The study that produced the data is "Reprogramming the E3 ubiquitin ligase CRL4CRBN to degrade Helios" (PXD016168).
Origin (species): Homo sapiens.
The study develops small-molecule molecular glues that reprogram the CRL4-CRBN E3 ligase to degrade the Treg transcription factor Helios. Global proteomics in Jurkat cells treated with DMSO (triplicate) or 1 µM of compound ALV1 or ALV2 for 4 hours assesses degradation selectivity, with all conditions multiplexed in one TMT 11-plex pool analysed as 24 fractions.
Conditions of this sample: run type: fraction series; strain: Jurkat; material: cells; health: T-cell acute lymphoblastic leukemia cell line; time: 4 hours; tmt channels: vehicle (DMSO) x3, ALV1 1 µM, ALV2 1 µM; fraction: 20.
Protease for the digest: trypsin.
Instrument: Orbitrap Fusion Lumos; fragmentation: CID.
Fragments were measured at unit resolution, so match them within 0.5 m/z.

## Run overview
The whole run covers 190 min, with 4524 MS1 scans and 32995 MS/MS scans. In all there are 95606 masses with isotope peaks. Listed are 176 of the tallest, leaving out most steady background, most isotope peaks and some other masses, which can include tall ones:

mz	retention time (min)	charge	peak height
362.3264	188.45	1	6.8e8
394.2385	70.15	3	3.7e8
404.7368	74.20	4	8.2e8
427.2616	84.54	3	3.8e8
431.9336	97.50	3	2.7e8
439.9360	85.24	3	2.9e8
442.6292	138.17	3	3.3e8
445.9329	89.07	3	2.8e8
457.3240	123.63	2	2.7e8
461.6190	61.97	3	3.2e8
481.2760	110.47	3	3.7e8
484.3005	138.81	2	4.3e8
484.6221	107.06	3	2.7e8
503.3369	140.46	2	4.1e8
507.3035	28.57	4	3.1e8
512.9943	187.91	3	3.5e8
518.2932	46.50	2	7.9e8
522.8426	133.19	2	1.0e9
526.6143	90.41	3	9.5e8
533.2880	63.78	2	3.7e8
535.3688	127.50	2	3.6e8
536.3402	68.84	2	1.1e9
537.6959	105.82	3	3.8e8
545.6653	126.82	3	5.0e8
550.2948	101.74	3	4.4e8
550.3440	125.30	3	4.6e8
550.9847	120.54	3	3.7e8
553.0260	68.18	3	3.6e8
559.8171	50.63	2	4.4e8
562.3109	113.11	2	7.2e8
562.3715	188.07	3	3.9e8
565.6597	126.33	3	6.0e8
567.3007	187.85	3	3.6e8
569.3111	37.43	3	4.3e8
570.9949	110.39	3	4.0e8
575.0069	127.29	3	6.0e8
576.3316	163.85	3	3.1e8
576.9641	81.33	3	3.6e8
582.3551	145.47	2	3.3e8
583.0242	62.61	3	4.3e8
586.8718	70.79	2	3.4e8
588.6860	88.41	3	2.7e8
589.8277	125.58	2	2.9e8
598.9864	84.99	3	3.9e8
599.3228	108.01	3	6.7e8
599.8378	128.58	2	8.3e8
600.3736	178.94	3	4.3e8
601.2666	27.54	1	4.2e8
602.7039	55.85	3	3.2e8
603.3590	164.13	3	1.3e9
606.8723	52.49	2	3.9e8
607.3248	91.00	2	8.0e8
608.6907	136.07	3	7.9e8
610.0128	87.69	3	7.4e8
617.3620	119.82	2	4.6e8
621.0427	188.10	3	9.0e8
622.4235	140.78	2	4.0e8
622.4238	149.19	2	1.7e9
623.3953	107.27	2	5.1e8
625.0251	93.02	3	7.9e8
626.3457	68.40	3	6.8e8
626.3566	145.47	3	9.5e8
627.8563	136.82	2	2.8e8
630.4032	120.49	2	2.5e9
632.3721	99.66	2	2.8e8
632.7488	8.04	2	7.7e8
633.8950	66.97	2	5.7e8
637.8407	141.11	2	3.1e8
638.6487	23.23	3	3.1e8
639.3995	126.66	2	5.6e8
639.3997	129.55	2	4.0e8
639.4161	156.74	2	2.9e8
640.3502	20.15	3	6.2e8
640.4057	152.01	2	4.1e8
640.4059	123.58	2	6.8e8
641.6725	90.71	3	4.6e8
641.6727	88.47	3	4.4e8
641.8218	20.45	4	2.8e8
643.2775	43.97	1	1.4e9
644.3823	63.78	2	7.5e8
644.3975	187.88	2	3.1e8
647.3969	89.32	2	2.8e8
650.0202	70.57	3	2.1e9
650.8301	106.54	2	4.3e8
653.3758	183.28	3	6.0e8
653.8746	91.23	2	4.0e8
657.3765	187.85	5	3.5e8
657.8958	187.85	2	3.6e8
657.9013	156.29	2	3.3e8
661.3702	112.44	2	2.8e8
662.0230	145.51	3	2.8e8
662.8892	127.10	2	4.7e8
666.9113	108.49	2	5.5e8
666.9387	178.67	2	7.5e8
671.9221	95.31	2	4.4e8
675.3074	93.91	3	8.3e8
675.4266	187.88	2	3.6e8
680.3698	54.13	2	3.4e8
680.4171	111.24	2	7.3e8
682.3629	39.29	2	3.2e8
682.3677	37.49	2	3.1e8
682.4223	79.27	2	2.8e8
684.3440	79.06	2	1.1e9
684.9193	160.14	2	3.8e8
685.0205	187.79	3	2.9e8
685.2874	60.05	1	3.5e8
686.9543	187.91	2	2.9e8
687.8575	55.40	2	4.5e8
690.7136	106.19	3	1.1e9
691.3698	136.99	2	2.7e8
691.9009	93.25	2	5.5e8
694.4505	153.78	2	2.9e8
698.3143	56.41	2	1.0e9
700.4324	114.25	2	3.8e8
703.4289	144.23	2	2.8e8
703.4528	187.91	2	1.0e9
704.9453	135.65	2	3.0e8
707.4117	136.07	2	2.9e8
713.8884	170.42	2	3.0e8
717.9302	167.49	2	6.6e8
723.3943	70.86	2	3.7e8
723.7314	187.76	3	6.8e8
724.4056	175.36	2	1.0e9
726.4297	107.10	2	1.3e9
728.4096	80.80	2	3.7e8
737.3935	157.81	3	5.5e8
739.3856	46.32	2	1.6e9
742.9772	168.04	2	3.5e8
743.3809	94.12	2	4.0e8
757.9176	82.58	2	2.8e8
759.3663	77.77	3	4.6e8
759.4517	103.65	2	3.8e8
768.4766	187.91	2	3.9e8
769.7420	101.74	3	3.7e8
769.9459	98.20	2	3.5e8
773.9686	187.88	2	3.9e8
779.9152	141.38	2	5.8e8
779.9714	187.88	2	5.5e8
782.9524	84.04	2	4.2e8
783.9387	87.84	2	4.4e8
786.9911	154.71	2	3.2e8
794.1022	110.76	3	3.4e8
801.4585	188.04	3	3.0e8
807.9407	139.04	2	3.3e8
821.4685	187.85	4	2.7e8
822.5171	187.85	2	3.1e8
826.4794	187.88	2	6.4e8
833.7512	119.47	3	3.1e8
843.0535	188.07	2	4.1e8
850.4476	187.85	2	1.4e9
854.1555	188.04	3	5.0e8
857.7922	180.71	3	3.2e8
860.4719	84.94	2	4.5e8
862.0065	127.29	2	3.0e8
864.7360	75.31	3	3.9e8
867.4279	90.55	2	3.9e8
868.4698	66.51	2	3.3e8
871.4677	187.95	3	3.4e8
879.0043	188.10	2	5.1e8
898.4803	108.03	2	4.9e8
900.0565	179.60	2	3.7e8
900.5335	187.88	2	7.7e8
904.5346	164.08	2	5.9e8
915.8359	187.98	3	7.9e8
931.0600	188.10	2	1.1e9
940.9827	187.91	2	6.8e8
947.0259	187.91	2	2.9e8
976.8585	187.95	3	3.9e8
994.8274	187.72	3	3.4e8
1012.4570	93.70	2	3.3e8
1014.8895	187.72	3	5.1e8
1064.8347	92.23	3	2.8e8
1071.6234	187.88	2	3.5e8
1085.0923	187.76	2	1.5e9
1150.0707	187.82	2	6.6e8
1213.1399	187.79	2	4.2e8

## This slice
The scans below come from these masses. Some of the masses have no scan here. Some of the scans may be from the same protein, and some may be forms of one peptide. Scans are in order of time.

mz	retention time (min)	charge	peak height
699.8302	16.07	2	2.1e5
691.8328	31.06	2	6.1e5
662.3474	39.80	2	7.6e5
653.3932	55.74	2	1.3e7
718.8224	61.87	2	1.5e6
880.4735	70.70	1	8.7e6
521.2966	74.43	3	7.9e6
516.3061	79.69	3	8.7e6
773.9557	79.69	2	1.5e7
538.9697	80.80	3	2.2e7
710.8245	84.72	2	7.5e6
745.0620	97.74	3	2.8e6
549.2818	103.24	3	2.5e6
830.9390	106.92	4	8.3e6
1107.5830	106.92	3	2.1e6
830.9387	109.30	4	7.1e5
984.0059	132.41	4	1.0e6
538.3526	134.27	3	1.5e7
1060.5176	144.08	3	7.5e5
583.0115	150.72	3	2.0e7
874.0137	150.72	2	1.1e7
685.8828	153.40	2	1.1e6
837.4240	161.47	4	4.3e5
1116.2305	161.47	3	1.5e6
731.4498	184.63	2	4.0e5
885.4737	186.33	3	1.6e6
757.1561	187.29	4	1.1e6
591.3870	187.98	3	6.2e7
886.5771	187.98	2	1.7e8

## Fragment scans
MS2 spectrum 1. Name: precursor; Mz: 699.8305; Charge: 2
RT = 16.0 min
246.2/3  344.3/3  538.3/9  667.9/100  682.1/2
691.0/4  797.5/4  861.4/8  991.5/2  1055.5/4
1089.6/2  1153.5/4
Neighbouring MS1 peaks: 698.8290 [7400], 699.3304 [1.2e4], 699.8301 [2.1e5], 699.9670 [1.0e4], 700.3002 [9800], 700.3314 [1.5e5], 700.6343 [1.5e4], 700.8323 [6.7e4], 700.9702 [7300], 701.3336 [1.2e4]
Interpreted peaks:
mz,ion
246.2,y2 +AR
538.3,y4 +YE
1055.5,y9
344.3,b1 +[+229.1629]-N
861.4,b6
1153.5,b8 +YE
691.0,parent-H2O(2+)
Peptide candidates:
1) [+229.1629]-NPSM[+15.9949]ADYEAR | fairly high
Protein: E3 ubiquitin-protein ligase XIAP (XIAP, P98170)

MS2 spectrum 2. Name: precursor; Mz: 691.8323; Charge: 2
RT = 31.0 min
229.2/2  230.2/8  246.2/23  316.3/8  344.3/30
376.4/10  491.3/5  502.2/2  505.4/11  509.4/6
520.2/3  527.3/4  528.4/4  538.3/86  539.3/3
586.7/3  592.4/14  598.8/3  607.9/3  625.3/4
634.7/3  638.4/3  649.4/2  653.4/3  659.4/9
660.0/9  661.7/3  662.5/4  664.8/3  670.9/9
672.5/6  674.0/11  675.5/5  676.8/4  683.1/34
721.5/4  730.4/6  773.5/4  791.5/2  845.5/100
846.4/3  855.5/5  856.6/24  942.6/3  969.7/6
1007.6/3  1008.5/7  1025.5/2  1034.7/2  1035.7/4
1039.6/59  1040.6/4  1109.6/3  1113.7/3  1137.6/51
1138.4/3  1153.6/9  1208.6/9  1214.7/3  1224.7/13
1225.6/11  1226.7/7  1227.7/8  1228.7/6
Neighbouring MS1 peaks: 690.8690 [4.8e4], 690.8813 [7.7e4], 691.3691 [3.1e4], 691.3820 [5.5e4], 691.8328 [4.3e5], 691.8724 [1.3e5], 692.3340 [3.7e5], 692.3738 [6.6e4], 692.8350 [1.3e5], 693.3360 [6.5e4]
Relative to scan 1, this peptide measures about 16.00 Da lighter. The peaks in common include scan 1's b1, y2 and y4. Moved by the same mass: scan 1's b6 to 845.5, b8 to 1137.6, y9 to 1039.6.
Interpreted peaks:
mz,ion
246.2,y2 +AR
538.3,y4 +YE
653.4,y5 +D
855.5,y7 +MA
942.6,y8 +S
1039.6,y9 +P
344.3,b1 +[+229.1629]-N
528.4,b3 +PS
659.4,b4 +M
730.4,b5 +A
845.5,b6 +D
1008.5,b7 +Y
1137.6,b8 +E
1208.6,b9 +A
229.2,y2-NH3
316.3,a1
1109.6,a8
683.1,parent-H2O(2+)
539.3,y4 13C
846.4,b6 13C
1040.6,y9 13C
1138.4,b8 13C
Peptide candidates:
1) [+229.1629]-NPSMADYEAR | high
Protein: E3 ubiquitin-protein ligase XIAP (XIAP, P98170)

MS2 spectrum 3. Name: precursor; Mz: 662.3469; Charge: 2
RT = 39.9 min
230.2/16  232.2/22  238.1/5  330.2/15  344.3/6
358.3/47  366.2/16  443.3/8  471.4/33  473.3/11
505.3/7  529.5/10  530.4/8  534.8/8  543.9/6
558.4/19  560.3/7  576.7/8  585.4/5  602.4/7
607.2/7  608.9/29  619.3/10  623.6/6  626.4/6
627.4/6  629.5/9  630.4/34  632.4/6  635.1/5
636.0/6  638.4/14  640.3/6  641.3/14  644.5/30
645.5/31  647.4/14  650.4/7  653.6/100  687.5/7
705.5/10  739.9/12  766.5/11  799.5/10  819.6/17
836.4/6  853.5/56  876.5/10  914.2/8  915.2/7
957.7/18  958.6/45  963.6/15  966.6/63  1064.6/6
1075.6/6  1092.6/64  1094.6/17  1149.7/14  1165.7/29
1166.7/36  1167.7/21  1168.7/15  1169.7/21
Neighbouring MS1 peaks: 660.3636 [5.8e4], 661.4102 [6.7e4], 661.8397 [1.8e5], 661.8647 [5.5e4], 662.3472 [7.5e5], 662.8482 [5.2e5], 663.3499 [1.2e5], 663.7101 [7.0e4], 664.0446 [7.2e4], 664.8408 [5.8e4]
Interpreted peaks:
mz,ion
232.2,y2 +GR
505.3,y5 +GSE
619.3,y6 +N
766.5,y7 +F
853.5,y8 +S
966.6,y9 +I
358.3,b1 +[+229.1629]-Q
471.4,b2 +I
558.4,b3 +S
705.5,b4 +F
819.6,b5 +N
876.5,b6 +G
963.6,b7 +S
1092.6,b8 +E
1149.7,b9 +G
344.3,y3-NH3
602.4,y6-NH3
836.4,y8-NH3
687.5,b4-H2O
1075.6,b8-NH3
330.2,a1
443.3,a2
1064.6,a8
653.6,parent-H2O(2+)
Peptide candidates:
1) [+229.1629]-QISFNGSEGR | high
Protein: Chromodomain-helicase-DNA-binding protein 1 (CHD1, O14646)

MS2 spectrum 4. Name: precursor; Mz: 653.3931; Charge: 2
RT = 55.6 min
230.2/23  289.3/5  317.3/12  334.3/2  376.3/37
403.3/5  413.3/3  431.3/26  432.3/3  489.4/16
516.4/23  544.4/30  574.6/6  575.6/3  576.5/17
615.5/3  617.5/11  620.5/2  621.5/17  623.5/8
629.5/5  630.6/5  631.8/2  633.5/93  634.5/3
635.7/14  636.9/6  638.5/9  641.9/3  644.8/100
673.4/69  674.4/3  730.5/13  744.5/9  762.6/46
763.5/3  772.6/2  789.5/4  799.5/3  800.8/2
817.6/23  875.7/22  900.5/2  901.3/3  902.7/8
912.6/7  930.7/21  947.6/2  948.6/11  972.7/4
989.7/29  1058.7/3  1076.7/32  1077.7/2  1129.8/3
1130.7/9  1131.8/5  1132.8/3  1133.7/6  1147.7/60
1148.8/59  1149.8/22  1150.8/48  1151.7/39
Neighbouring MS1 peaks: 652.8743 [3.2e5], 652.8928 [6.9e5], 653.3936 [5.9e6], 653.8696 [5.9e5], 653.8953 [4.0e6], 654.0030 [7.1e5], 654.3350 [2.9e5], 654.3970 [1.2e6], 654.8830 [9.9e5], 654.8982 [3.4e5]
Interpreted peaks:
mz,ion
376.3,y1 +K[+229.1629]
489.4,y2 +L
576.5,y3 +S
633.5,y4 +G
762.6,y5 +E
875.7,y6 +L
989.7,y7 +N
317.3,b1 +[+229.1629]-S
431.3,b2 +N
544.4,b3 +L
673.4,b4 +E
730.5,b5 +G
817.6,b6 +S
930.7,b7 +L
615.5,y4-H2O
744.5,y5-H2O
972.7,y7-NH3
413.3,b2-H2O
799.5,b6-H2O
912.6,b7-H2O
289.3,a1
403.3,a2
516.4,a3
789.5,a6
644.8,parent-H2O(2+)
432.3,b2 13C
634.5,y4 13C
674.4,b4 13C
763.5,y5 13C
Peptide candidates:
1) [+229.1629]-SNLEGSLK[+229.1629] | high
Protein: Chromodomain-helicase-DNA-binding protein 1 (CHD1, O14646)

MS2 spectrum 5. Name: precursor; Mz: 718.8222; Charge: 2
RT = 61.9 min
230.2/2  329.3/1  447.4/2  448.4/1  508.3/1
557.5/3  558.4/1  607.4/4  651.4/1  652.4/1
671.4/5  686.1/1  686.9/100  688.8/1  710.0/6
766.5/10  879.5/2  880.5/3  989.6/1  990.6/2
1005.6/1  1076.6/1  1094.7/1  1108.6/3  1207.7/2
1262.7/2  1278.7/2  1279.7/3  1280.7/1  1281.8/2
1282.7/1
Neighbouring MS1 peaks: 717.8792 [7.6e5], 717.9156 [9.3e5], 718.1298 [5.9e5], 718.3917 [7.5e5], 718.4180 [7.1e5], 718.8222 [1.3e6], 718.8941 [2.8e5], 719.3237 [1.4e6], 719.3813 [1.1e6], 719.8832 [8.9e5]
Interpreted peaks:
mz,ion
671.4,y4
651.4,b3 +[+229.1629]-YEE
766.5,b4 +D
1076.6,b6 +M[+15.9949]Y
710.0,parent-H2O(2+)
Peptide candidates:
1) [+229.1629]-YEEDM[+15.9949]YWR | fairly high
Protein: Zinc finger RNA-binding protein (ZFR, Q96KR1)

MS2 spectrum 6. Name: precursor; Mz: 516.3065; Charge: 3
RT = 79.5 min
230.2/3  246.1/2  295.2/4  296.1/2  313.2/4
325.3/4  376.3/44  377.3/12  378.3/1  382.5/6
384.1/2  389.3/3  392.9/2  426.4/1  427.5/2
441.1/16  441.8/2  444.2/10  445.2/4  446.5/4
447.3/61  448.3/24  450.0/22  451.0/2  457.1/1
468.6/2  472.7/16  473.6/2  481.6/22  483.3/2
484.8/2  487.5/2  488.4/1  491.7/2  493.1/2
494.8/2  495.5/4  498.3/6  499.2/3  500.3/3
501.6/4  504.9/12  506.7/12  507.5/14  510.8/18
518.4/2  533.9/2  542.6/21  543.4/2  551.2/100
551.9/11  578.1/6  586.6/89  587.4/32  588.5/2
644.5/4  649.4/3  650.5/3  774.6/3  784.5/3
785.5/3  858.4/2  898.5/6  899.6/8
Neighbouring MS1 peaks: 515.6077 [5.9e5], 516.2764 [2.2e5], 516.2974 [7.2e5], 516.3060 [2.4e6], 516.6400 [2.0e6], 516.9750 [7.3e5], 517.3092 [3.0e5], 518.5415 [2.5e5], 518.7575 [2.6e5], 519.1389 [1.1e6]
Interpreted peaks:
mz,ion
376.3,y1 +K[+229.1629]
447.3,y2 +A
649.4,y4 +MA
325.3,y4(2+)
382.5,y5(2+) +N
481.6,y7(2+) +PT
487.5,b3 +[+229.1629]-VSA
784.5,b6 +VPT
898.5,b7 +N
450.0,b7(2+)
551.2,b9(2+) +MA
586.6,b10(2+) +A
500.3,y3-H2O
441.1,b7-H2O(2+)
377.3,y1 13C
448.3,y2 13C
Peptide candidates:
1) [+229.1629]-VSAVPTNMAAK[+229.1629] | high
Protein: Zinc finger RNA-binding protein (ZFR, Q96KR1)

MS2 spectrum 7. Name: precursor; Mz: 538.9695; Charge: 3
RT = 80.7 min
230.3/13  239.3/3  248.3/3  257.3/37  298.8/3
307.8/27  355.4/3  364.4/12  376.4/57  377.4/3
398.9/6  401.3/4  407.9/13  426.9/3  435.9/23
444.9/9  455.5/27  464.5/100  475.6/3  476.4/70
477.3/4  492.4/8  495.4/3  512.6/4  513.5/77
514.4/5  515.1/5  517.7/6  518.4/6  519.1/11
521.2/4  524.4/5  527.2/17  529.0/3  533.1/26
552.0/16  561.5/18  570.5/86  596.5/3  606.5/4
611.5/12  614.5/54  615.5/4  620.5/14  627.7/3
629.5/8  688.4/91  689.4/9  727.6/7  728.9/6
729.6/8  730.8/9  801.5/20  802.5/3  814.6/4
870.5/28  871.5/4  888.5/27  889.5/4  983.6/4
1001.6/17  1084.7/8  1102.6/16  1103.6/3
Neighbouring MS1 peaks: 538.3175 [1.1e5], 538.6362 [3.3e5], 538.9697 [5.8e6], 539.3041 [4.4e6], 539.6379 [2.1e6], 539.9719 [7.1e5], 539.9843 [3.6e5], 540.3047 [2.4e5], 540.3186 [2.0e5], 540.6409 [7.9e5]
Interpreted peaks:
mz,ion
376.4,y1 +K[+229.1629]
513.5,y2 +H
257.3,y2(2+)
614.5,y3 +T
307.8,y3(2+)
727.6,y4 +L
364.4,y4(2+)
814.6,y5 +S
407.9,y5(2+)
464.5,y6(2+) +L
570.5,y8(2+) +PD
476.4,b2 +[+229.1629]-MD
688.4,b4 +PD
801.5,b5 +L
401.3,b5(2+)
888.5,b6 +S
444.9,b6(2+)
1001.6,b7 +L
1102.6,b8 +T
552.0,b8(2+)
620.5,b9(2+) +H
495.4,y2-H2O
596.5,y3-H2O
455.5,y6-H2O(2+)
561.5,y8-H2O(2+)
870.5,b6-H2O
435.9,b6-H2O(2+)
983.6,b7-H2O
492.4,b7-H2O(2+)
1084.7,b8-H2O
611.5,b9-H2O(2+)
533.1,parent-H2O(3+)
377.4,y1 13C
477.3,b2 13C
514.4,y2 13C
615.5,y3 13C
689.4,b4 13C
802.5,b5 13C
871.5,b6-H2O 13C
889.5,b6 13C
1103.6,b8 13C
Peptide candidates:
1) [+229.1629]-MDPDLSLTHK[+229.1629] | high
Protein: Chromodomain-helicase-DNA-binding protein 1 (CHD1, O14646)

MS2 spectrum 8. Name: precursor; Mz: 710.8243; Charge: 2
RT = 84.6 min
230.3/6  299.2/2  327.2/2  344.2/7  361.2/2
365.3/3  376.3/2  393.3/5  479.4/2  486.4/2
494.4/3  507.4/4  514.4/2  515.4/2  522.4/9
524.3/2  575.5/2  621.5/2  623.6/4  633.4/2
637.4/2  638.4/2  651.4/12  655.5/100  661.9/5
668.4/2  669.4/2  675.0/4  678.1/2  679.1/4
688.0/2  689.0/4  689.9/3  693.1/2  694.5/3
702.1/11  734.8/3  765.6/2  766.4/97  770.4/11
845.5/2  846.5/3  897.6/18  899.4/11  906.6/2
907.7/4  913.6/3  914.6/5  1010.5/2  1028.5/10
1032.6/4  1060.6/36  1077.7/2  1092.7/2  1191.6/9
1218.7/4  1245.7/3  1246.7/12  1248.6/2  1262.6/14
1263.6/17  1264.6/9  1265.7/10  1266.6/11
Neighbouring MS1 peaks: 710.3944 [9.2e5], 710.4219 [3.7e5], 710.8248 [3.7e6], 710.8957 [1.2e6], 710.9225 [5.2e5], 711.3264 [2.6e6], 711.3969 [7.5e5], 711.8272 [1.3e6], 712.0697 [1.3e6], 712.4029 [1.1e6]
Compared with scan 5, the neutral mass is about 16.00 Da lighter. The peaks in common include scan 5's b3 and b4. Moved by the same mass: scan 5's b6 to 1060.6, y4 to 655.5.
Interpreted peaks:
mz,ion
524.3,y3 +YWR
655.5,y4 +M
770.4,y5 +D
899.4,y6 +E
1028.5,y7 +E
393.3,b1 +[+229.1629]-Y
522.4,b2 +E
651.4,b3 +E
766.4,b4 +D
897.6,b5 +M
1060.6,b6 +Y
1246.7,b7 +W
344.2,y2-NH3
507.4,y3-NH3
1010.5,y7-H2O
633.4,b3-H2O
365.3,a1
494.4,a2
1032.6,a6
1218.7,a7
702.1,parent-H2O(2+)
Peptide candidates:
1) [+229.1629]-YEEDMYWR | high
Protein: Zinc finger RNA-binding protein (ZFR, Q96KR1)

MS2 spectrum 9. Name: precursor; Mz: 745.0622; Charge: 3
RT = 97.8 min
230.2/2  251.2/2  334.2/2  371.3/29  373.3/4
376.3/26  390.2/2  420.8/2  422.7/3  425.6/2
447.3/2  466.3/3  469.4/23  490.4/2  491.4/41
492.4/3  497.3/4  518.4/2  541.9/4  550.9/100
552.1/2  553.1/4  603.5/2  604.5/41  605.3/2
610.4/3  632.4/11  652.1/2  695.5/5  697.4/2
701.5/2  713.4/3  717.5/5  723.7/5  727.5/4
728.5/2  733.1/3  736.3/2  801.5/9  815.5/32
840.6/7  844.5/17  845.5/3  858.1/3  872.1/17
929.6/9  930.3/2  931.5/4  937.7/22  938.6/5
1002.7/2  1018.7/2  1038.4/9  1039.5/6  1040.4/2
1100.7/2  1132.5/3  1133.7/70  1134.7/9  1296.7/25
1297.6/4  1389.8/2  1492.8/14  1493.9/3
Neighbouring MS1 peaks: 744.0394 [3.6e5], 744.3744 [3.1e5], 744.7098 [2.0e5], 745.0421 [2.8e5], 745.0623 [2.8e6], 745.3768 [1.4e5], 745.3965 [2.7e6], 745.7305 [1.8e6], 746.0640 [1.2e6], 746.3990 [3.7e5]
Interpreted peaks:
mz,ion
376.3,y1 +K[+229.1629]
491.4,y2 +D
604.5,y3 +I
371.3,y4(2+) +H
840.6,y5 +V
420.8,y5(2+)
937.7,y6 +P
469.4,y6(2+)
1100.7,y7 +Y
550.9,y7(2+)
652.1,y9(2+) +SD
1389.8,y10 +S
695.5,y10(2+)
801.5,y12(2+) +LV
390.2,b1 +[+229.1629]-C[+57.0215]
518.4,b2 +Q
632.4,b3 +N
844.5,b5 +LV
931.5,b6 +S
1018.7,b7 +S
1133.7,b8 +D
1296.7,b9 +Y
697.4,b10(2+) +P
1492.8,b11 +V
815.5,b12(2+) +H
872.1,b13(2+) +I
929.6,b14(2+) +D
541.9,y7-H2O(2+)
727.5,b4-H2O
717.5,a4
492.4,y2 13C
605.3,y3 13C
845.5,b5 13C
938.6,y6 13C
1134.7,b8 13C
1297.6,b9 13C
1493.9,b11 13C
Peptide candidates:
1) [+229.1629]-C[+57.0215]QNLVSSDYPVHIDK[+229.1629] | high
Protein: Protein ABHD18 (ABHD18, Q0P651)

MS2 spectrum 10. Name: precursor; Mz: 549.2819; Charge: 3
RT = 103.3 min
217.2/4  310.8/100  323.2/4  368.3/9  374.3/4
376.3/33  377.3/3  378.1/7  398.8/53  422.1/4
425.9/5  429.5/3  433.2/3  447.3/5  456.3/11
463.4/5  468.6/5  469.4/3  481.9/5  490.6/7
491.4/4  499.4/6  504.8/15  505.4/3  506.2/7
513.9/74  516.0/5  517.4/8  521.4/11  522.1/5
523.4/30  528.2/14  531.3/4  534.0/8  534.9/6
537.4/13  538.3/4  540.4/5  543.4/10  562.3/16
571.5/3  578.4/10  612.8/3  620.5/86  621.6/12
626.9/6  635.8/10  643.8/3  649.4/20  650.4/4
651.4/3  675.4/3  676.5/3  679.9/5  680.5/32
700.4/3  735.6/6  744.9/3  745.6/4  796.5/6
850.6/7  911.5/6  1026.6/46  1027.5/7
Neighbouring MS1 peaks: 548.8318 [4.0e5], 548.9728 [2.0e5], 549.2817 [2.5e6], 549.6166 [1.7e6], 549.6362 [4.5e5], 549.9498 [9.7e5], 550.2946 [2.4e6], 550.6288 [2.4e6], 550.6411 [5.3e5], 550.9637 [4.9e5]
Interpreted peaks:
mz,ion
376.3,y1 +K[+229.1629]
523.4,y2 +F
620.5,y3 +P
310.8,y3(2+)
735.6,y4 +D
368.3,y4(2+)
850.6,y5 +D
425.9,y5(2+)
499.4,y6(2+) +M[+15.9949]
680.5,y10(2+)
374.3,b2 +[+229.1629]-GS
521.4,b3 +F
578.4,b4 +G
649.4,b5 +A
796.5,b6 +M[+15.9949]
398.8,b6(2+)
911.5,b7 +D
456.3,b7(2+)
1026.6,b8 +D
513.9,b8(2+)
562.3,b9(2+) +P
635.8,b10(2+) +F
504.8,b8-H2O(2+)
543.4,parent-H2O(3+)
377.3,y1 13C
621.6,y3 13C
650.4,b5 13C
1027.5,b8 13C
Peptide candidates:
1) [+229.1629]-GSFGAM[+15.9949]DDPFK[+229.1629] | high
Protein: Epidermal growth factor receptor substrate 15-like 1 (EPS15L1, Q9UBC2)

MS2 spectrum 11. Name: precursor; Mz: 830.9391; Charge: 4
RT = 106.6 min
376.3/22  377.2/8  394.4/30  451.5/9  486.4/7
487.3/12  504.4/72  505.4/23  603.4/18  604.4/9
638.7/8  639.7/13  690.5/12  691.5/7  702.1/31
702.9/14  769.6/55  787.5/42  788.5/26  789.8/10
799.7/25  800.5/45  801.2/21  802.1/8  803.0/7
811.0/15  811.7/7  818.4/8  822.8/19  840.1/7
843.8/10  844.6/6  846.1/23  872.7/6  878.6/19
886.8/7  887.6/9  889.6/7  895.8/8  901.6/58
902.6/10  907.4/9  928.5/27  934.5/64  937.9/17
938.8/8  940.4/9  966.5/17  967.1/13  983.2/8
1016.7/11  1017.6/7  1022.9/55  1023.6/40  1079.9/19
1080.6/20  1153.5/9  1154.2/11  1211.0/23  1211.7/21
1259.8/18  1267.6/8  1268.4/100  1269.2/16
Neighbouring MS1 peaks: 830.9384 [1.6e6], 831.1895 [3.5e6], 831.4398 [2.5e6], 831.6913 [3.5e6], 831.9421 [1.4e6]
Interpreted peaks:
mz,ion
376.3,y1 +K[+229.1629]
504.4,y2 +Q
603.4,y3 +V
690.5,y4 +S
787.5,y5 +P
394.4,y5(2+)
901.6,y6 +N
451.5,y6(2+)
1016.7,y7 +D
818.4,y13(2+)
702.1,b11(2+)
843.8,b14(2+) +PVS
1022.9,b18(2+)
1079.9,b19(2+) +N
1267.6,b22(2+) +FDN
486.4,y2-H2O
487.3,y2-NH3
928.5,b16-H2O(2+)
937.9,b16(2+) or y24(3+)
377.2,y1 13C
505.4,y2 13C
604.4,y3 13C
788.5,y5 13C
902.6,y6 13C
1017.6,y7 13C
Peptide candidates:
1) [+229.1629]-LAPASNM[+15.9949]TSQRPVSSTGINFDNPSVQK[+229.1629] | high
Protein: Nuclear receptor coactivator 5 (NCOA5, Q9HCD5)

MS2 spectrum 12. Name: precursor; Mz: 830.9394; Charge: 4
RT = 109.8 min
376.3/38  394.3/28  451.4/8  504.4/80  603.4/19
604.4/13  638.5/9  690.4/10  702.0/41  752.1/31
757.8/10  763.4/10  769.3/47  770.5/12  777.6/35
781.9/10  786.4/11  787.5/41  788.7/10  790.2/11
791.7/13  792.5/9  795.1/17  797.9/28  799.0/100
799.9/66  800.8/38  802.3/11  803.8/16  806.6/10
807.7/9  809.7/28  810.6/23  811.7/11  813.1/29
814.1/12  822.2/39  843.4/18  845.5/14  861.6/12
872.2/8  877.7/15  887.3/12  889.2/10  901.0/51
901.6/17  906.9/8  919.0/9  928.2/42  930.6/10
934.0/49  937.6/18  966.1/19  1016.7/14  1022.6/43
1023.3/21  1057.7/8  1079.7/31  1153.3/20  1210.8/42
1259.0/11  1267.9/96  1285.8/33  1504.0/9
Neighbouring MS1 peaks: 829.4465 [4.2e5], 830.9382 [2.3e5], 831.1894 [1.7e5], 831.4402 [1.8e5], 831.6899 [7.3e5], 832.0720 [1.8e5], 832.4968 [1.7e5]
Same precursor as scan 11, but 3 min later. The peaks in common include that scan's y2, y3, y4, y5, y5(2+), y6, y6(2+) and y7.
Interpreted peaks:
mz,ion
376.3,y1 +K[+229.1629]
504.4,y2 +Q
603.4,y3 +V
690.4,y4 +S
787.5,y5 +P
394.3,y5(2+)
901.6,y6 +N
451.4,y6(2+)
1016.7,y7 +D
797.9,y20(3+)
930.6,b7
702.0,b11(2+)
843.4,b14(2+) +PVS
887.3,b15(2+) +S
966.1,b17(2+) +TG
1022.6,b18(2+) +I
1079.7,b19(2+) +N
1153.3,b20(2+) +F
1210.8,b21(2+) +D
1267.9,b22(2+) +N
937.6,b16(2+) or y24(3+)
788.7,y5 13C
Peptide candidates:
1) [+229.1629]-LAPASNM[+15.9949]TSQRPVSSTGINFDNPSVQK[+229.1629] | high
Protein: Nuclear receptor coactivator 5 (NCOA5, Q9HCD5)

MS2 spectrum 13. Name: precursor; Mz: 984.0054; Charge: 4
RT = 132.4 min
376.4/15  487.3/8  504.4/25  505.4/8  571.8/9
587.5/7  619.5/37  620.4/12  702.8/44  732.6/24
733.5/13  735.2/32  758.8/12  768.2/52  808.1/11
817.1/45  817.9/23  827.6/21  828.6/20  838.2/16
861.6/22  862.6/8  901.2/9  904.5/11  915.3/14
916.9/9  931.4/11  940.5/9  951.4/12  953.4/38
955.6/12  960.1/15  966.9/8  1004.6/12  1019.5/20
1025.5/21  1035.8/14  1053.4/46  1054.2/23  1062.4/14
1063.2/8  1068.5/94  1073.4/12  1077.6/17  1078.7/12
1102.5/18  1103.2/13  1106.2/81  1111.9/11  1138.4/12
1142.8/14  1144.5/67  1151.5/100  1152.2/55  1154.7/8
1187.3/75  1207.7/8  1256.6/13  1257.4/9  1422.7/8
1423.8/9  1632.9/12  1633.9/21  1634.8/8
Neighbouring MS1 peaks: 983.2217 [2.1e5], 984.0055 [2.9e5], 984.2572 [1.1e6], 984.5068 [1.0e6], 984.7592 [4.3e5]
Interpreted peaks:
mz,ion
376.4,y1 +K[+229.1629]
504.4,y2 +Q
619.5,y3 +D
732.6,y4 +L
861.6,y5 +E
1077.6,y7 +SE
1422.7,y10 +SEE
1632.9,y12 +PI
817.1,y12(2+)
915.3,y14(2+) +PV
931.4,y24(3+)
587.5,b1 +[+229.1629]-K[+229.1629]
940.5,b4 +SS[+79.9663]V
960.1,b14(2+)
1053.4,b16(2+) +GE
702.8,b16(3+)
1151.5,b18(2+) +PV
1256.6,b20(2+) +PI
487.3,y2-NH3
1102.5,b18-H3PO4(2+)
735.2,b17(3+) or b18-H3PO4(3+)
505.4,y2 13C
620.4,y3 13C
733.5,y4 13C
862.6,y5 13C
1078.7,y7 13C
Peptide candidates:
1) [+229.1629]-K[+229.1629]SS[+79.9663]VSDAPVHITASGEPVPISEESEELDQK[+229.1629] | very low
2) [+229.1629]-K[+229.1629]SSVSDAPVHITAS[+79.9663]GEPVPISEESEELDQK[+229.1629] | very low
3) [+229.1629]-K[+229.1629]S[+79.9663]SVSDAPVHITASGEPVPISEESEELDQK[+229.1629] | very low
4) [+229.1629]-K[+229.1629]SSVSDAPVHIT[+79.9663]ASGEPVPISEESEELDQK[+229.1629] | very low
These differ only in where the modification sits.
Protein: Chromodomain-helicase-DNA-binding protein 1 (CHD1, O14646), if the peptide is right

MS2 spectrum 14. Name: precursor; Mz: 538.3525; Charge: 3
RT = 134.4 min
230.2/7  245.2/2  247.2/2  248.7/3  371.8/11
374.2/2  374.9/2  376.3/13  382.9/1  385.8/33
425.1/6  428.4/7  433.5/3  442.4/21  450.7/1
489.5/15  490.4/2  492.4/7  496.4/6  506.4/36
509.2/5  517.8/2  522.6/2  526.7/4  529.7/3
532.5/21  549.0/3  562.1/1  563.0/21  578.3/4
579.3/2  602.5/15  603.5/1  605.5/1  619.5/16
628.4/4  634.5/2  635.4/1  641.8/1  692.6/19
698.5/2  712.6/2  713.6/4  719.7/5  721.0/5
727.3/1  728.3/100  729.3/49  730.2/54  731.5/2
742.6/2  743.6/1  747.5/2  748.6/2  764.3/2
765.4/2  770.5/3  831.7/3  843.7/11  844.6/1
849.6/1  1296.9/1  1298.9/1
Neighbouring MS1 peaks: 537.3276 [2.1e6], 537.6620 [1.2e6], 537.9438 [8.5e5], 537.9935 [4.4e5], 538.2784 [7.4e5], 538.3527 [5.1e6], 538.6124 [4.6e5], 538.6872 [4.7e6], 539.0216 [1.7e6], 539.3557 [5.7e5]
Interpreted peaks:
mz,ion
376.3,y1 +K[+229.1629]
489.5,y2 +I
602.5,y3 +L
549.0,y5(2+) +HK[+229.1629]
506.4,b4(2+)
563.0,b5(2+) +L
619.5,b6(2+) +I
532.5,parent-H2O(3+)
490.4,y2 13C
603.5,y3 13C
Peptide candidates:
1) [+229.1629]-TWHK[+229.1629]LIK[+229.1629] | very low
2) [+229.1629]-MAGLPRRIIK[+229.1629] | very low
The evidence is split between these peptides.

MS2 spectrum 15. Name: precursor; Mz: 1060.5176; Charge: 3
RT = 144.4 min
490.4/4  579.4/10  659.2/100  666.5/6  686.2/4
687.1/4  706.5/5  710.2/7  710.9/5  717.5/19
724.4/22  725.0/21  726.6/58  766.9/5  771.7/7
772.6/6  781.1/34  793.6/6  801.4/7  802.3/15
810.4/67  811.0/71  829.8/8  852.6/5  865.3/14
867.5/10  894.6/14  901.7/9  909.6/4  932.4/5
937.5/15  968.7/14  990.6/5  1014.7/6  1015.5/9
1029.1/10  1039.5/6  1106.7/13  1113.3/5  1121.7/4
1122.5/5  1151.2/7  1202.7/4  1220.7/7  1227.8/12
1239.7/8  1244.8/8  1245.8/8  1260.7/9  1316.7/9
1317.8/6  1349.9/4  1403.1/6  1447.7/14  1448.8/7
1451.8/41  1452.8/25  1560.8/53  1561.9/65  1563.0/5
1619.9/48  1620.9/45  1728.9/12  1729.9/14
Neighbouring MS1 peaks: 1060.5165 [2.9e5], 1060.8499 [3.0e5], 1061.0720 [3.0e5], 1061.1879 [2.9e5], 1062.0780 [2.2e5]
Interpreted peaks:
mz,ion
490.4,y2 +NK[+229.1629]
706.5,y4 +SE
793.6,y5 +S
937.5,y7 +GS
1239.7,y10 +SNT
1451.8,y12 +PD
726.6,y12(2+)
1619.9,y14 +PA
810.4,y14(2+)
932.4,y16(2+) +ML
579.4,b3 +[+229.1629]-HIV
666.5,b4 +S
852.6,b5 +W
909.6,b6 +G
1316.7,b9 +YED
659.2,b9(2+)
1447.7,b10 +M
724.4,b10(2+)
1560.8,b11 +L
781.1,b11(2+)
829.8,b12(2+) +P
1728.9,b13 +A
865.3,b13(2+)
1014.7,b16(2+) +PDS
717.5,y12-H2O(2+)
801.4,y14-H2O(2+)
1113.3,b18-H2O(2+)
1317.8,b9 13C
1448.8,b10 13C
1452.8,y12 13C
1620.9,y14 13C
1729.9,b13 13C
Peptide candidates:
1) [+229.1629]-HIVSWGYEDMLPAPDSNTGSSSENK[+229.1629] | high
Protein: Isoform 5 of Probable E3 ubiquitin-protein ligase HECTD4 (HECTD4, Q9Y4D8-5)

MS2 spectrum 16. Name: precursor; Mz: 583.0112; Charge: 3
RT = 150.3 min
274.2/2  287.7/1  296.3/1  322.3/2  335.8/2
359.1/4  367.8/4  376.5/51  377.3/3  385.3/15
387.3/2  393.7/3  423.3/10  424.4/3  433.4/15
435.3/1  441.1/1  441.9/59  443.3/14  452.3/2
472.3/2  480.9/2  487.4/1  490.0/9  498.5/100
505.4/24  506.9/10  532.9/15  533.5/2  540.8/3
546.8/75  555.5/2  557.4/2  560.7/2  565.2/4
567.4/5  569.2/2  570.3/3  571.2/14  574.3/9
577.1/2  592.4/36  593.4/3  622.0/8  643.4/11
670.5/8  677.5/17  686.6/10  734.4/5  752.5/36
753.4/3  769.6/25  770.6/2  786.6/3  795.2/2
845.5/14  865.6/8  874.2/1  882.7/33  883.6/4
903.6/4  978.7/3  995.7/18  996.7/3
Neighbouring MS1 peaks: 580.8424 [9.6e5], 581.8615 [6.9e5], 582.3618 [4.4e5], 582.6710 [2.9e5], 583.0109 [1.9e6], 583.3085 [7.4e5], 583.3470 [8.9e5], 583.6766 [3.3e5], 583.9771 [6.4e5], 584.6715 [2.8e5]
Interpreted peaks:
mz,ion
505.4,y2 +EK[+229.1629]
592.4,y3 +S
752.5,y4 +C[+57.0215]
865.6,y5 +L
978.7,y6 +L
490.0,y6(2+)
443.3,b2 +[+229.1629]-NV
557.4,b3 +N
670.5,b4 +L
769.6,b5 +V
385.3,b5(2+)
882.7,b6 +L
441.9,b6(2+)
995.7,b7 +L
498.5,b7(2+)
622.0,b9(2+) +C[+57.0215]S
686.6,b10(2+) +E
734.4,y4-H2O
677.5,b10-H2O(2+)
376.5,y1 or b5-H2O(2+)
593.4,y3 13C
753.4,y4 13C
770.6,b5 13C
883.6,b6 13C
996.7,b7 13C
Peptide candidates:
1) [+229.1629]-NVNLVLLC[+57.0215]SEK[+229.1629] | high
Protein: Zinc finger RNA-binding protein (ZFR, Q96KR1)

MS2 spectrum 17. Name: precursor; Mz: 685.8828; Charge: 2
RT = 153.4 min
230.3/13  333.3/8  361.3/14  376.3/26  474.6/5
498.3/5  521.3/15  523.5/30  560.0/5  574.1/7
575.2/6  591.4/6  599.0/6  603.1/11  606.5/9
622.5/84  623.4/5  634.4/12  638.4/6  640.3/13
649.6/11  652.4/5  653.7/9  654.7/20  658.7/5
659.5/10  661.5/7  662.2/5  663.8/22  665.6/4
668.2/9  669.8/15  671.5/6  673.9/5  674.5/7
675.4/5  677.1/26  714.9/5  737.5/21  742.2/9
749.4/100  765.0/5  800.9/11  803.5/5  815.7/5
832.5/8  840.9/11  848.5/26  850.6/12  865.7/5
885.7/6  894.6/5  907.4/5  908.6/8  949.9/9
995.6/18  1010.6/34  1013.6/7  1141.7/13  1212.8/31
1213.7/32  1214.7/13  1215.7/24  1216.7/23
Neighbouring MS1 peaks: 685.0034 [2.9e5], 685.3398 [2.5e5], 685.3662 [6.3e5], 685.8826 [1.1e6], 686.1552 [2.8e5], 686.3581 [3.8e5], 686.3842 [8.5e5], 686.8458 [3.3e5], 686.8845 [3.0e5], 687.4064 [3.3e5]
Interpreted peaks:
mz,ion
376.3,y1 +K[+229.1629]
523.5,y2 +F
622.5,y3 +V
737.5,y4 +D
850.6,y5 +L
1010.6,y6 +C[+57.0215]
361.3,b1 +[+229.1629]-M
521.3,b2 +C[+57.0215]
634.4,b3 +L
749.4,b4 +D
848.5,b5 +V
995.6,b6 +F
333.3,a1
606.5,a3
677.1,parent-H2O(2+)
623.4,y3 13C
Peptide candidates:
1) [+229.1629]-MC[+57.0215]LDVFK[+229.1629] | high
Protein: Pentatricopeptide repeat-containing protein 1, mitochondrial (PTCD1, O75127)

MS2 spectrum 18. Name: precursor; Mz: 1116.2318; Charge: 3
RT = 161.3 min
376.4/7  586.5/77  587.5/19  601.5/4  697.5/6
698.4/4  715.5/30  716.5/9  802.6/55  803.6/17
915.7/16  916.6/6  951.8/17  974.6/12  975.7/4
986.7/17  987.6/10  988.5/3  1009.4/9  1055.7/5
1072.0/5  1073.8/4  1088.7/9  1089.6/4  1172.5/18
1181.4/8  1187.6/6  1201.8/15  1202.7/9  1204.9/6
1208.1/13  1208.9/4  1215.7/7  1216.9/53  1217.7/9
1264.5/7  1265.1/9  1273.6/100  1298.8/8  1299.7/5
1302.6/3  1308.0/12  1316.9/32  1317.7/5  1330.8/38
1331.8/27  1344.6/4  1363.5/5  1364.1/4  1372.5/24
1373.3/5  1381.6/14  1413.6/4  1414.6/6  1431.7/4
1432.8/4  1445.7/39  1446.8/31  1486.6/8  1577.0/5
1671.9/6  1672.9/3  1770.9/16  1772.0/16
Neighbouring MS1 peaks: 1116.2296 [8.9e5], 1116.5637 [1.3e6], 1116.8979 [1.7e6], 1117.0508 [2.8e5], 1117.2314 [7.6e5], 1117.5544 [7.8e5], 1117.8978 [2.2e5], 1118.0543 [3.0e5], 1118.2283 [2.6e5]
Interpreted peaks:
mz,ion
376.4,y1 +K[+229.1629]
586.5,y3 +PI
802.6,y5 +SE
915.7,y6 +I
986.7,y7 +A
1204.9,y9 +SM
1577.0,y13
951.8,y16(2+) +PEV
1009.4,y17(2+) +D
1073.8,y18(2+) +E
601.5,b4
974.6,b8
1088.7,b9 +N
1201.8,b10 +L
1330.8,b11 +E
1445.7,b12 +D
1671.9,b14 +PE
1770.9,b15 +V
1181.4,b21(2+)
1216.9,b22(2+) +A
1381.6,b25(2+) +ISE
715.5,b5 or y4
1308.0,b24-H2O(2+) or y23-H2O(2+)
1316.9,y23(2+) or b24(2+)
587.5,y3 13C
803.6,y5 13C
916.6,y6 13C
975.7,b8 13C
987.6,y7 13C
1089.6,b9 13C
1202.7,b10 13C
1331.8,b11 13C
1446.8,b12 13C
1672.9,b14 13C
1772.0,b15 13C
Peptide candidates:
1) [+229.1629]-GINSNSTANLEDPEVGDAESMAISEPIK[+229.1629] | high
Protein: Paraneoplastic antigen-like protein 8A (PNMA8A, Q86V59)

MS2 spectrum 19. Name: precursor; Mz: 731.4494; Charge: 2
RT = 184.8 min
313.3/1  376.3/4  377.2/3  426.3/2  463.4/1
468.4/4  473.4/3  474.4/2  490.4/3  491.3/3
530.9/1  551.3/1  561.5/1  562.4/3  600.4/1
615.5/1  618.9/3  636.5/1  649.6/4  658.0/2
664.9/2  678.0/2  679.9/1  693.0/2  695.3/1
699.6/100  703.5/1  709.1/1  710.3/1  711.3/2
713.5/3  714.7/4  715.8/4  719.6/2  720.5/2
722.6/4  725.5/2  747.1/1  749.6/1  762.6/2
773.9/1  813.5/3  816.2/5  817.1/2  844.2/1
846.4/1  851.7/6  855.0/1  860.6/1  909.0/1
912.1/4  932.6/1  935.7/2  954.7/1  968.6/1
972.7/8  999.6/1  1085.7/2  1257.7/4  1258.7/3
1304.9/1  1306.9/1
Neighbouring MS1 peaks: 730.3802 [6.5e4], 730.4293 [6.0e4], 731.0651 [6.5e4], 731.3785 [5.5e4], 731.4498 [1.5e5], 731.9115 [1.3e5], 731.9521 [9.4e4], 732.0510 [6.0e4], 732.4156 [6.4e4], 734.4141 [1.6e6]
Interpreted peaks:
mz,ion
376.3,y1 +K[+229.1629]
649.6,y3 +WS
972.7,y6 +PLI
490.4,b2 +[+229.1629]-M[+15.9949]L
813.5,b5 +PLI
722.6,parent-H2O(2+)
Peptide candidates:
1) [+229.1629]-M[+15.9949]LPLIWSK[+229.1629] | fairly high
Protein: Condensin complex subunit 1 (NCAPD2, Q15021)

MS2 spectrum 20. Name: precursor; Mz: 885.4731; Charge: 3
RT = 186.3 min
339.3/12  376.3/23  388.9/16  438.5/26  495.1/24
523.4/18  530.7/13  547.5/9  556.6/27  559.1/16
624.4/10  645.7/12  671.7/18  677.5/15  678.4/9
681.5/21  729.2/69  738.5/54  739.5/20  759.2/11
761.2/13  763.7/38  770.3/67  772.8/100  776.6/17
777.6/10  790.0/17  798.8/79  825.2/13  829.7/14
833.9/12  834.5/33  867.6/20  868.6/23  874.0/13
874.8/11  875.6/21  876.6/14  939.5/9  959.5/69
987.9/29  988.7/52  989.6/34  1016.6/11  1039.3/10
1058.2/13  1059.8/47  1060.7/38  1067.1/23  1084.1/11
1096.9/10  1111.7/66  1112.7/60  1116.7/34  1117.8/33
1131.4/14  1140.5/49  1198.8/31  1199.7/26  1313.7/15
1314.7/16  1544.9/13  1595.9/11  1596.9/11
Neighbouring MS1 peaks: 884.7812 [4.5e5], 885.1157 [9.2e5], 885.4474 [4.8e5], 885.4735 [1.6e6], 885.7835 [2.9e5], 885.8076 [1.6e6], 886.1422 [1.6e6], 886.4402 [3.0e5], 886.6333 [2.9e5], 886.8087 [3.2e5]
Interpreted peaks:
mz,ion
376.3,y1 +K[+229.1629]
523.4,y2 +F
624.4,y3 +T
681.5,y4 +G
738.5,y5 +G
867.6,y6 +E
1111.7,y8 +PF
556.6,y8(2+)
1198.8,y9 +S
1313.7,y10 +D
770.3,y12(2+) +PQ
1595.9,y13 +G
798.8,y13(2+)
833.9,y14(2+) +A
677.5,b3 +[+229.1629]-YFH
339.3,b3(2+)
776.6,b4 +V
388.9,b4(2+)
875.6,b5 +V
438.5,b5(2+)
988.7,b6 +I
495.1,b6(2+)
1059.8,b7 +A
530.7,b7(2+)
1116.7,b8 +G
559.1,b8(2+)
671.7,b10(2+) +PQ
729.2,b11(2+) +D
772.8,b12(2+) +S
959.5,b15(2+) +PFE
987.9,b16(2+) +G
1140.5,b19(2+) +GTF
825.2,y14-H2O(2+)
763.7,b12-H2O(2+)
739.5,y5 13C
777.6,b4 13C
876.6,b5 13C
1060.7,b7 13C
1199.7,y9 13C
1596.9,y13 13C
Peptide candidates:
1) [+229.1629]-YFHVVIAGPQDSPFEGGTFK[+229.1629] | high
Protein: Ubiquitin-conjugating enzyme E2 N (UBE2N, P61088)

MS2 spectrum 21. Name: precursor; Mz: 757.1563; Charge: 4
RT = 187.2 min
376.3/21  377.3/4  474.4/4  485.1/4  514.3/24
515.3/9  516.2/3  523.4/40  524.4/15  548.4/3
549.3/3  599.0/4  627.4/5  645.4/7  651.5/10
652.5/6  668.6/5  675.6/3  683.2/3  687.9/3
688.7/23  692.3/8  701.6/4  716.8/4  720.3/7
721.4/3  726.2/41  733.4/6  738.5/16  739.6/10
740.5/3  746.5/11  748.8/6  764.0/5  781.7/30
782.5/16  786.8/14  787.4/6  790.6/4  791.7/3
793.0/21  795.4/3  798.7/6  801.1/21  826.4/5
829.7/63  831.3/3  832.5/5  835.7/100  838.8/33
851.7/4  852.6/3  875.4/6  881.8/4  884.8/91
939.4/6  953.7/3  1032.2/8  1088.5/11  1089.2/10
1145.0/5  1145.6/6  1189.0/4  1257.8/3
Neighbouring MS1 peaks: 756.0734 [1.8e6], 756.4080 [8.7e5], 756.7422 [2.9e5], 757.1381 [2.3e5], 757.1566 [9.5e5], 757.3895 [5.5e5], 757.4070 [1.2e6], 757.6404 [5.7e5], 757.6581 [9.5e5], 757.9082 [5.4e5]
Interpreted peaks:
mz,ion
376.3,y1 +K[+229.1629]
523.4,y2 +F
651.5,y3 +Q
738.5,y4 +S
851.7,y5 +L
733.4,y11(2+)
838.8,y13(2+) +PL
953.7,b6
1088.5,b18(2+)
726.2,b18(3+)
377.3,y1 13C
524.4,y2 13C
Peptide candidates:
1) [+229.1629]-RAETHENEPGPLTVGDELLSQFK[+229.1629] | high
Protein: Chromodomain-helicase-DNA-binding protein 1 (CHD1, O14646)

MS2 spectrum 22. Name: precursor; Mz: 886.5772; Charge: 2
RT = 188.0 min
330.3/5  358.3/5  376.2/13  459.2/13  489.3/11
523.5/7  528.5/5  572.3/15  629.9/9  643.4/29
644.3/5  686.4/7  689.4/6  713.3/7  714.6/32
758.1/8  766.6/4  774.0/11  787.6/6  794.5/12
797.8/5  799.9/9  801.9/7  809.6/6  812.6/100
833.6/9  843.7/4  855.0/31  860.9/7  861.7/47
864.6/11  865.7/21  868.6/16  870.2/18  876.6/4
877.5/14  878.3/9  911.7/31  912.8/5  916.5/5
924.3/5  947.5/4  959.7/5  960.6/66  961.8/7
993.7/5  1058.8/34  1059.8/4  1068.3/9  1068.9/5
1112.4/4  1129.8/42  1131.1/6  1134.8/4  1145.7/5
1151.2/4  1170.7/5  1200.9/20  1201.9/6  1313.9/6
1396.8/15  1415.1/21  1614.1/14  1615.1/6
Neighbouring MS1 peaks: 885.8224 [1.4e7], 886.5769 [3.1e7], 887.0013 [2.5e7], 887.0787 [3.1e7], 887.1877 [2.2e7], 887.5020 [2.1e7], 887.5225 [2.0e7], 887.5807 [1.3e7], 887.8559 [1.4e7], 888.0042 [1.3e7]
Interpreted peaks:
mz,ion
376.2,y1 +K[+229.1629]
489.3,y2 +L
812.6,y5 +PLL
911.7,y6 +V
1058.8,y7 +F
1129.8,y8 +A
1200.9,y9 +A
1313.9,y10 +L
1415.1,y11 +T
459.2,b2 +[+229.1629]-QT
572.3,b3 +L
643.4,b4 +A
714.6,b5 +A
861.7,b6 +F
960.6,b7 +V
1170.7,b9 +PL
1396.8,b11 +LL
794.5,y5-H2O
843.7,b6-H2O
330.3,a1
686.4,a5
833.6,a6
877.5,parent-H2O(2+)
644.3,b4 13C
912.8,y6 13C
961.8,b7 13C
1059.8,y7 13C
1201.9,y9 13C
Peptide candidates:
1) [+229.1629]-QTLAAFVPLLLK[+229.1629] | high
Protein: Condensin complex subunit 1 (NCAPD2, Q15021)

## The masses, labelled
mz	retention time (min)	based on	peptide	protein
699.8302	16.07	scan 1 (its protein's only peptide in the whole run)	[+229.1629]-NPSM[+15.9949]ADYEAR	XIAP (rests on one peptide)
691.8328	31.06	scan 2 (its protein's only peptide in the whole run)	[+229.1629]-NPSMADYEAR	XIAP (rests on one peptide)
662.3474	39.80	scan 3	[+229.1629]-QISFNGSEGR	CHD1
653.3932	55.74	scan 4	[+229.1629]-SNLEGSLK[+229.1629]	CHD1
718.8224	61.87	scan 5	[+229.1629]-YEEDM[+15.9949]YWR	ZFR
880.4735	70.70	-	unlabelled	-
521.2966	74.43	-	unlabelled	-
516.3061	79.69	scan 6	[+229.1629]-VSAVPTNMAAK[+229.1629]	ZFR
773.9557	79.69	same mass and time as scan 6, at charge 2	[+229.1629]-VSAVPTNMAAK[+229.1629]	ZFR
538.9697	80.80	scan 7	[+229.1629]-MDPDLSLTHK[+229.1629]	CHD1
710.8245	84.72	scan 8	[+229.1629]-YEEDMYWR	ZFR
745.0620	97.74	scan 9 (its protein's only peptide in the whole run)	[+229.1629]-C[+57.0215]QNLVSSDYPVHIDK[+229.1629]	ABHD18 (rests on one peptide)
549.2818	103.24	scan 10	[+229.1629]-GSFGAM[+15.9949]DDPFK[+229.1629]	EPS15L1
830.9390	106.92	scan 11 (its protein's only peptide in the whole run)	[+229.1629]-LAPASNM[+15.9949]TSQRPVSSTGINFDNPSVQK[+229.1629]	NCOA5 (rests on one peptide)
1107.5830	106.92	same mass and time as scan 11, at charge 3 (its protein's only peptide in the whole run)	[+229.1629]-LAPASNM[+15.9949]TSQRPVSSTGINFDNPSVQK[+229.1629]	NCOA5 (rests on one peptide)
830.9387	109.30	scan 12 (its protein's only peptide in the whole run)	[+229.1629]-LAPASNM[+15.9949]TSQRPVSSTGINFDNPSVQK[+229.1629]	NCOA5 (rests on one peptide)
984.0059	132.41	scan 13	[+229.1629]-K[+229.1629]SS[+79.9663]VSDAPVHITASGEPVPISEESEELDQK[+229.1629] (only a guess)	CHD1, if the peptide is right
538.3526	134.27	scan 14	[+229.1629]-TWHK[+229.1629]LIK[+229.1629] (only a guess)	-
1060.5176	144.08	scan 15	[+229.1629]-HIVSWGYEDMLPAPDSNTGSSSENK[+229.1629]	HECTD4
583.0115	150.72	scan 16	[+229.1629]-NVNLVLLC[+57.0215]SEK[+229.1629]	ZFR
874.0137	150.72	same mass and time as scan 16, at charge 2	[+229.1629]-NVNLVLLC[+57.0215]SEK[+229.1629]	ZFR
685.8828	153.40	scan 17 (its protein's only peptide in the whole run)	[+229.1629]-MC[+57.0215]LDVFK[+229.1629]	PTCD1 (rests on one peptide)
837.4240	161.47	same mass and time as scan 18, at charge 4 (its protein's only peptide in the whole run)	[+229.1629]-GINSNSTANLEDPEVGDAESMAISEPIK[+229.1629]	PNMA8A (rests on one peptide)
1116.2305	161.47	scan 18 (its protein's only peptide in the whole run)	[+229.1629]-GINSNSTANLEDPEVGDAESMAISEPIK[+229.1629]	PNMA8A (rests on one peptide)
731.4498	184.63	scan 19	[+229.1629]-M[+15.9949]LPLIWSK[+229.1629]	NCAPD2
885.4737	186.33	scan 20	[+229.1629]-YFHVVIAGPQDSPFEGGTFK[+229.1629]	UBE2N
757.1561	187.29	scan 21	[+229.1629]-RAETHENEPGPLTVGDELLSQFK[+229.1629]	CHD1
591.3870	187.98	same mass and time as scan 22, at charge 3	[+229.1629]-QTLAAFVPLLLK[+229.1629]	NCAPD2
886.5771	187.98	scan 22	[+229.1629]-QTLAAFVPLLLK[+229.1629]	NCAPD2

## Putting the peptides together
- Scans 3, 4, 7 and 21: 4 peptides of Chromodomain-helicase-DNA-binding protein 1 (CHD1, O14646). These scans cover residues 998-1020, 1079-1088, 1278-1287 and 1617-1624 of its 1710 residues. Scan 13 may belong here too.
- Scans 5, 6, 8 and 16: 3 peptides of Zinc finger RNA-binding protein (ZFR, Q96KR1). These scans cover residues 485-495, 662-669 and 805-815 of its 1074 residues.
- Scans 19 and 22: 2 peptides of Condensin complex subunit 1 (NCAPD2, Q15021). These scans cover residues 678-685 and 1009-1020 of its 1401 residues.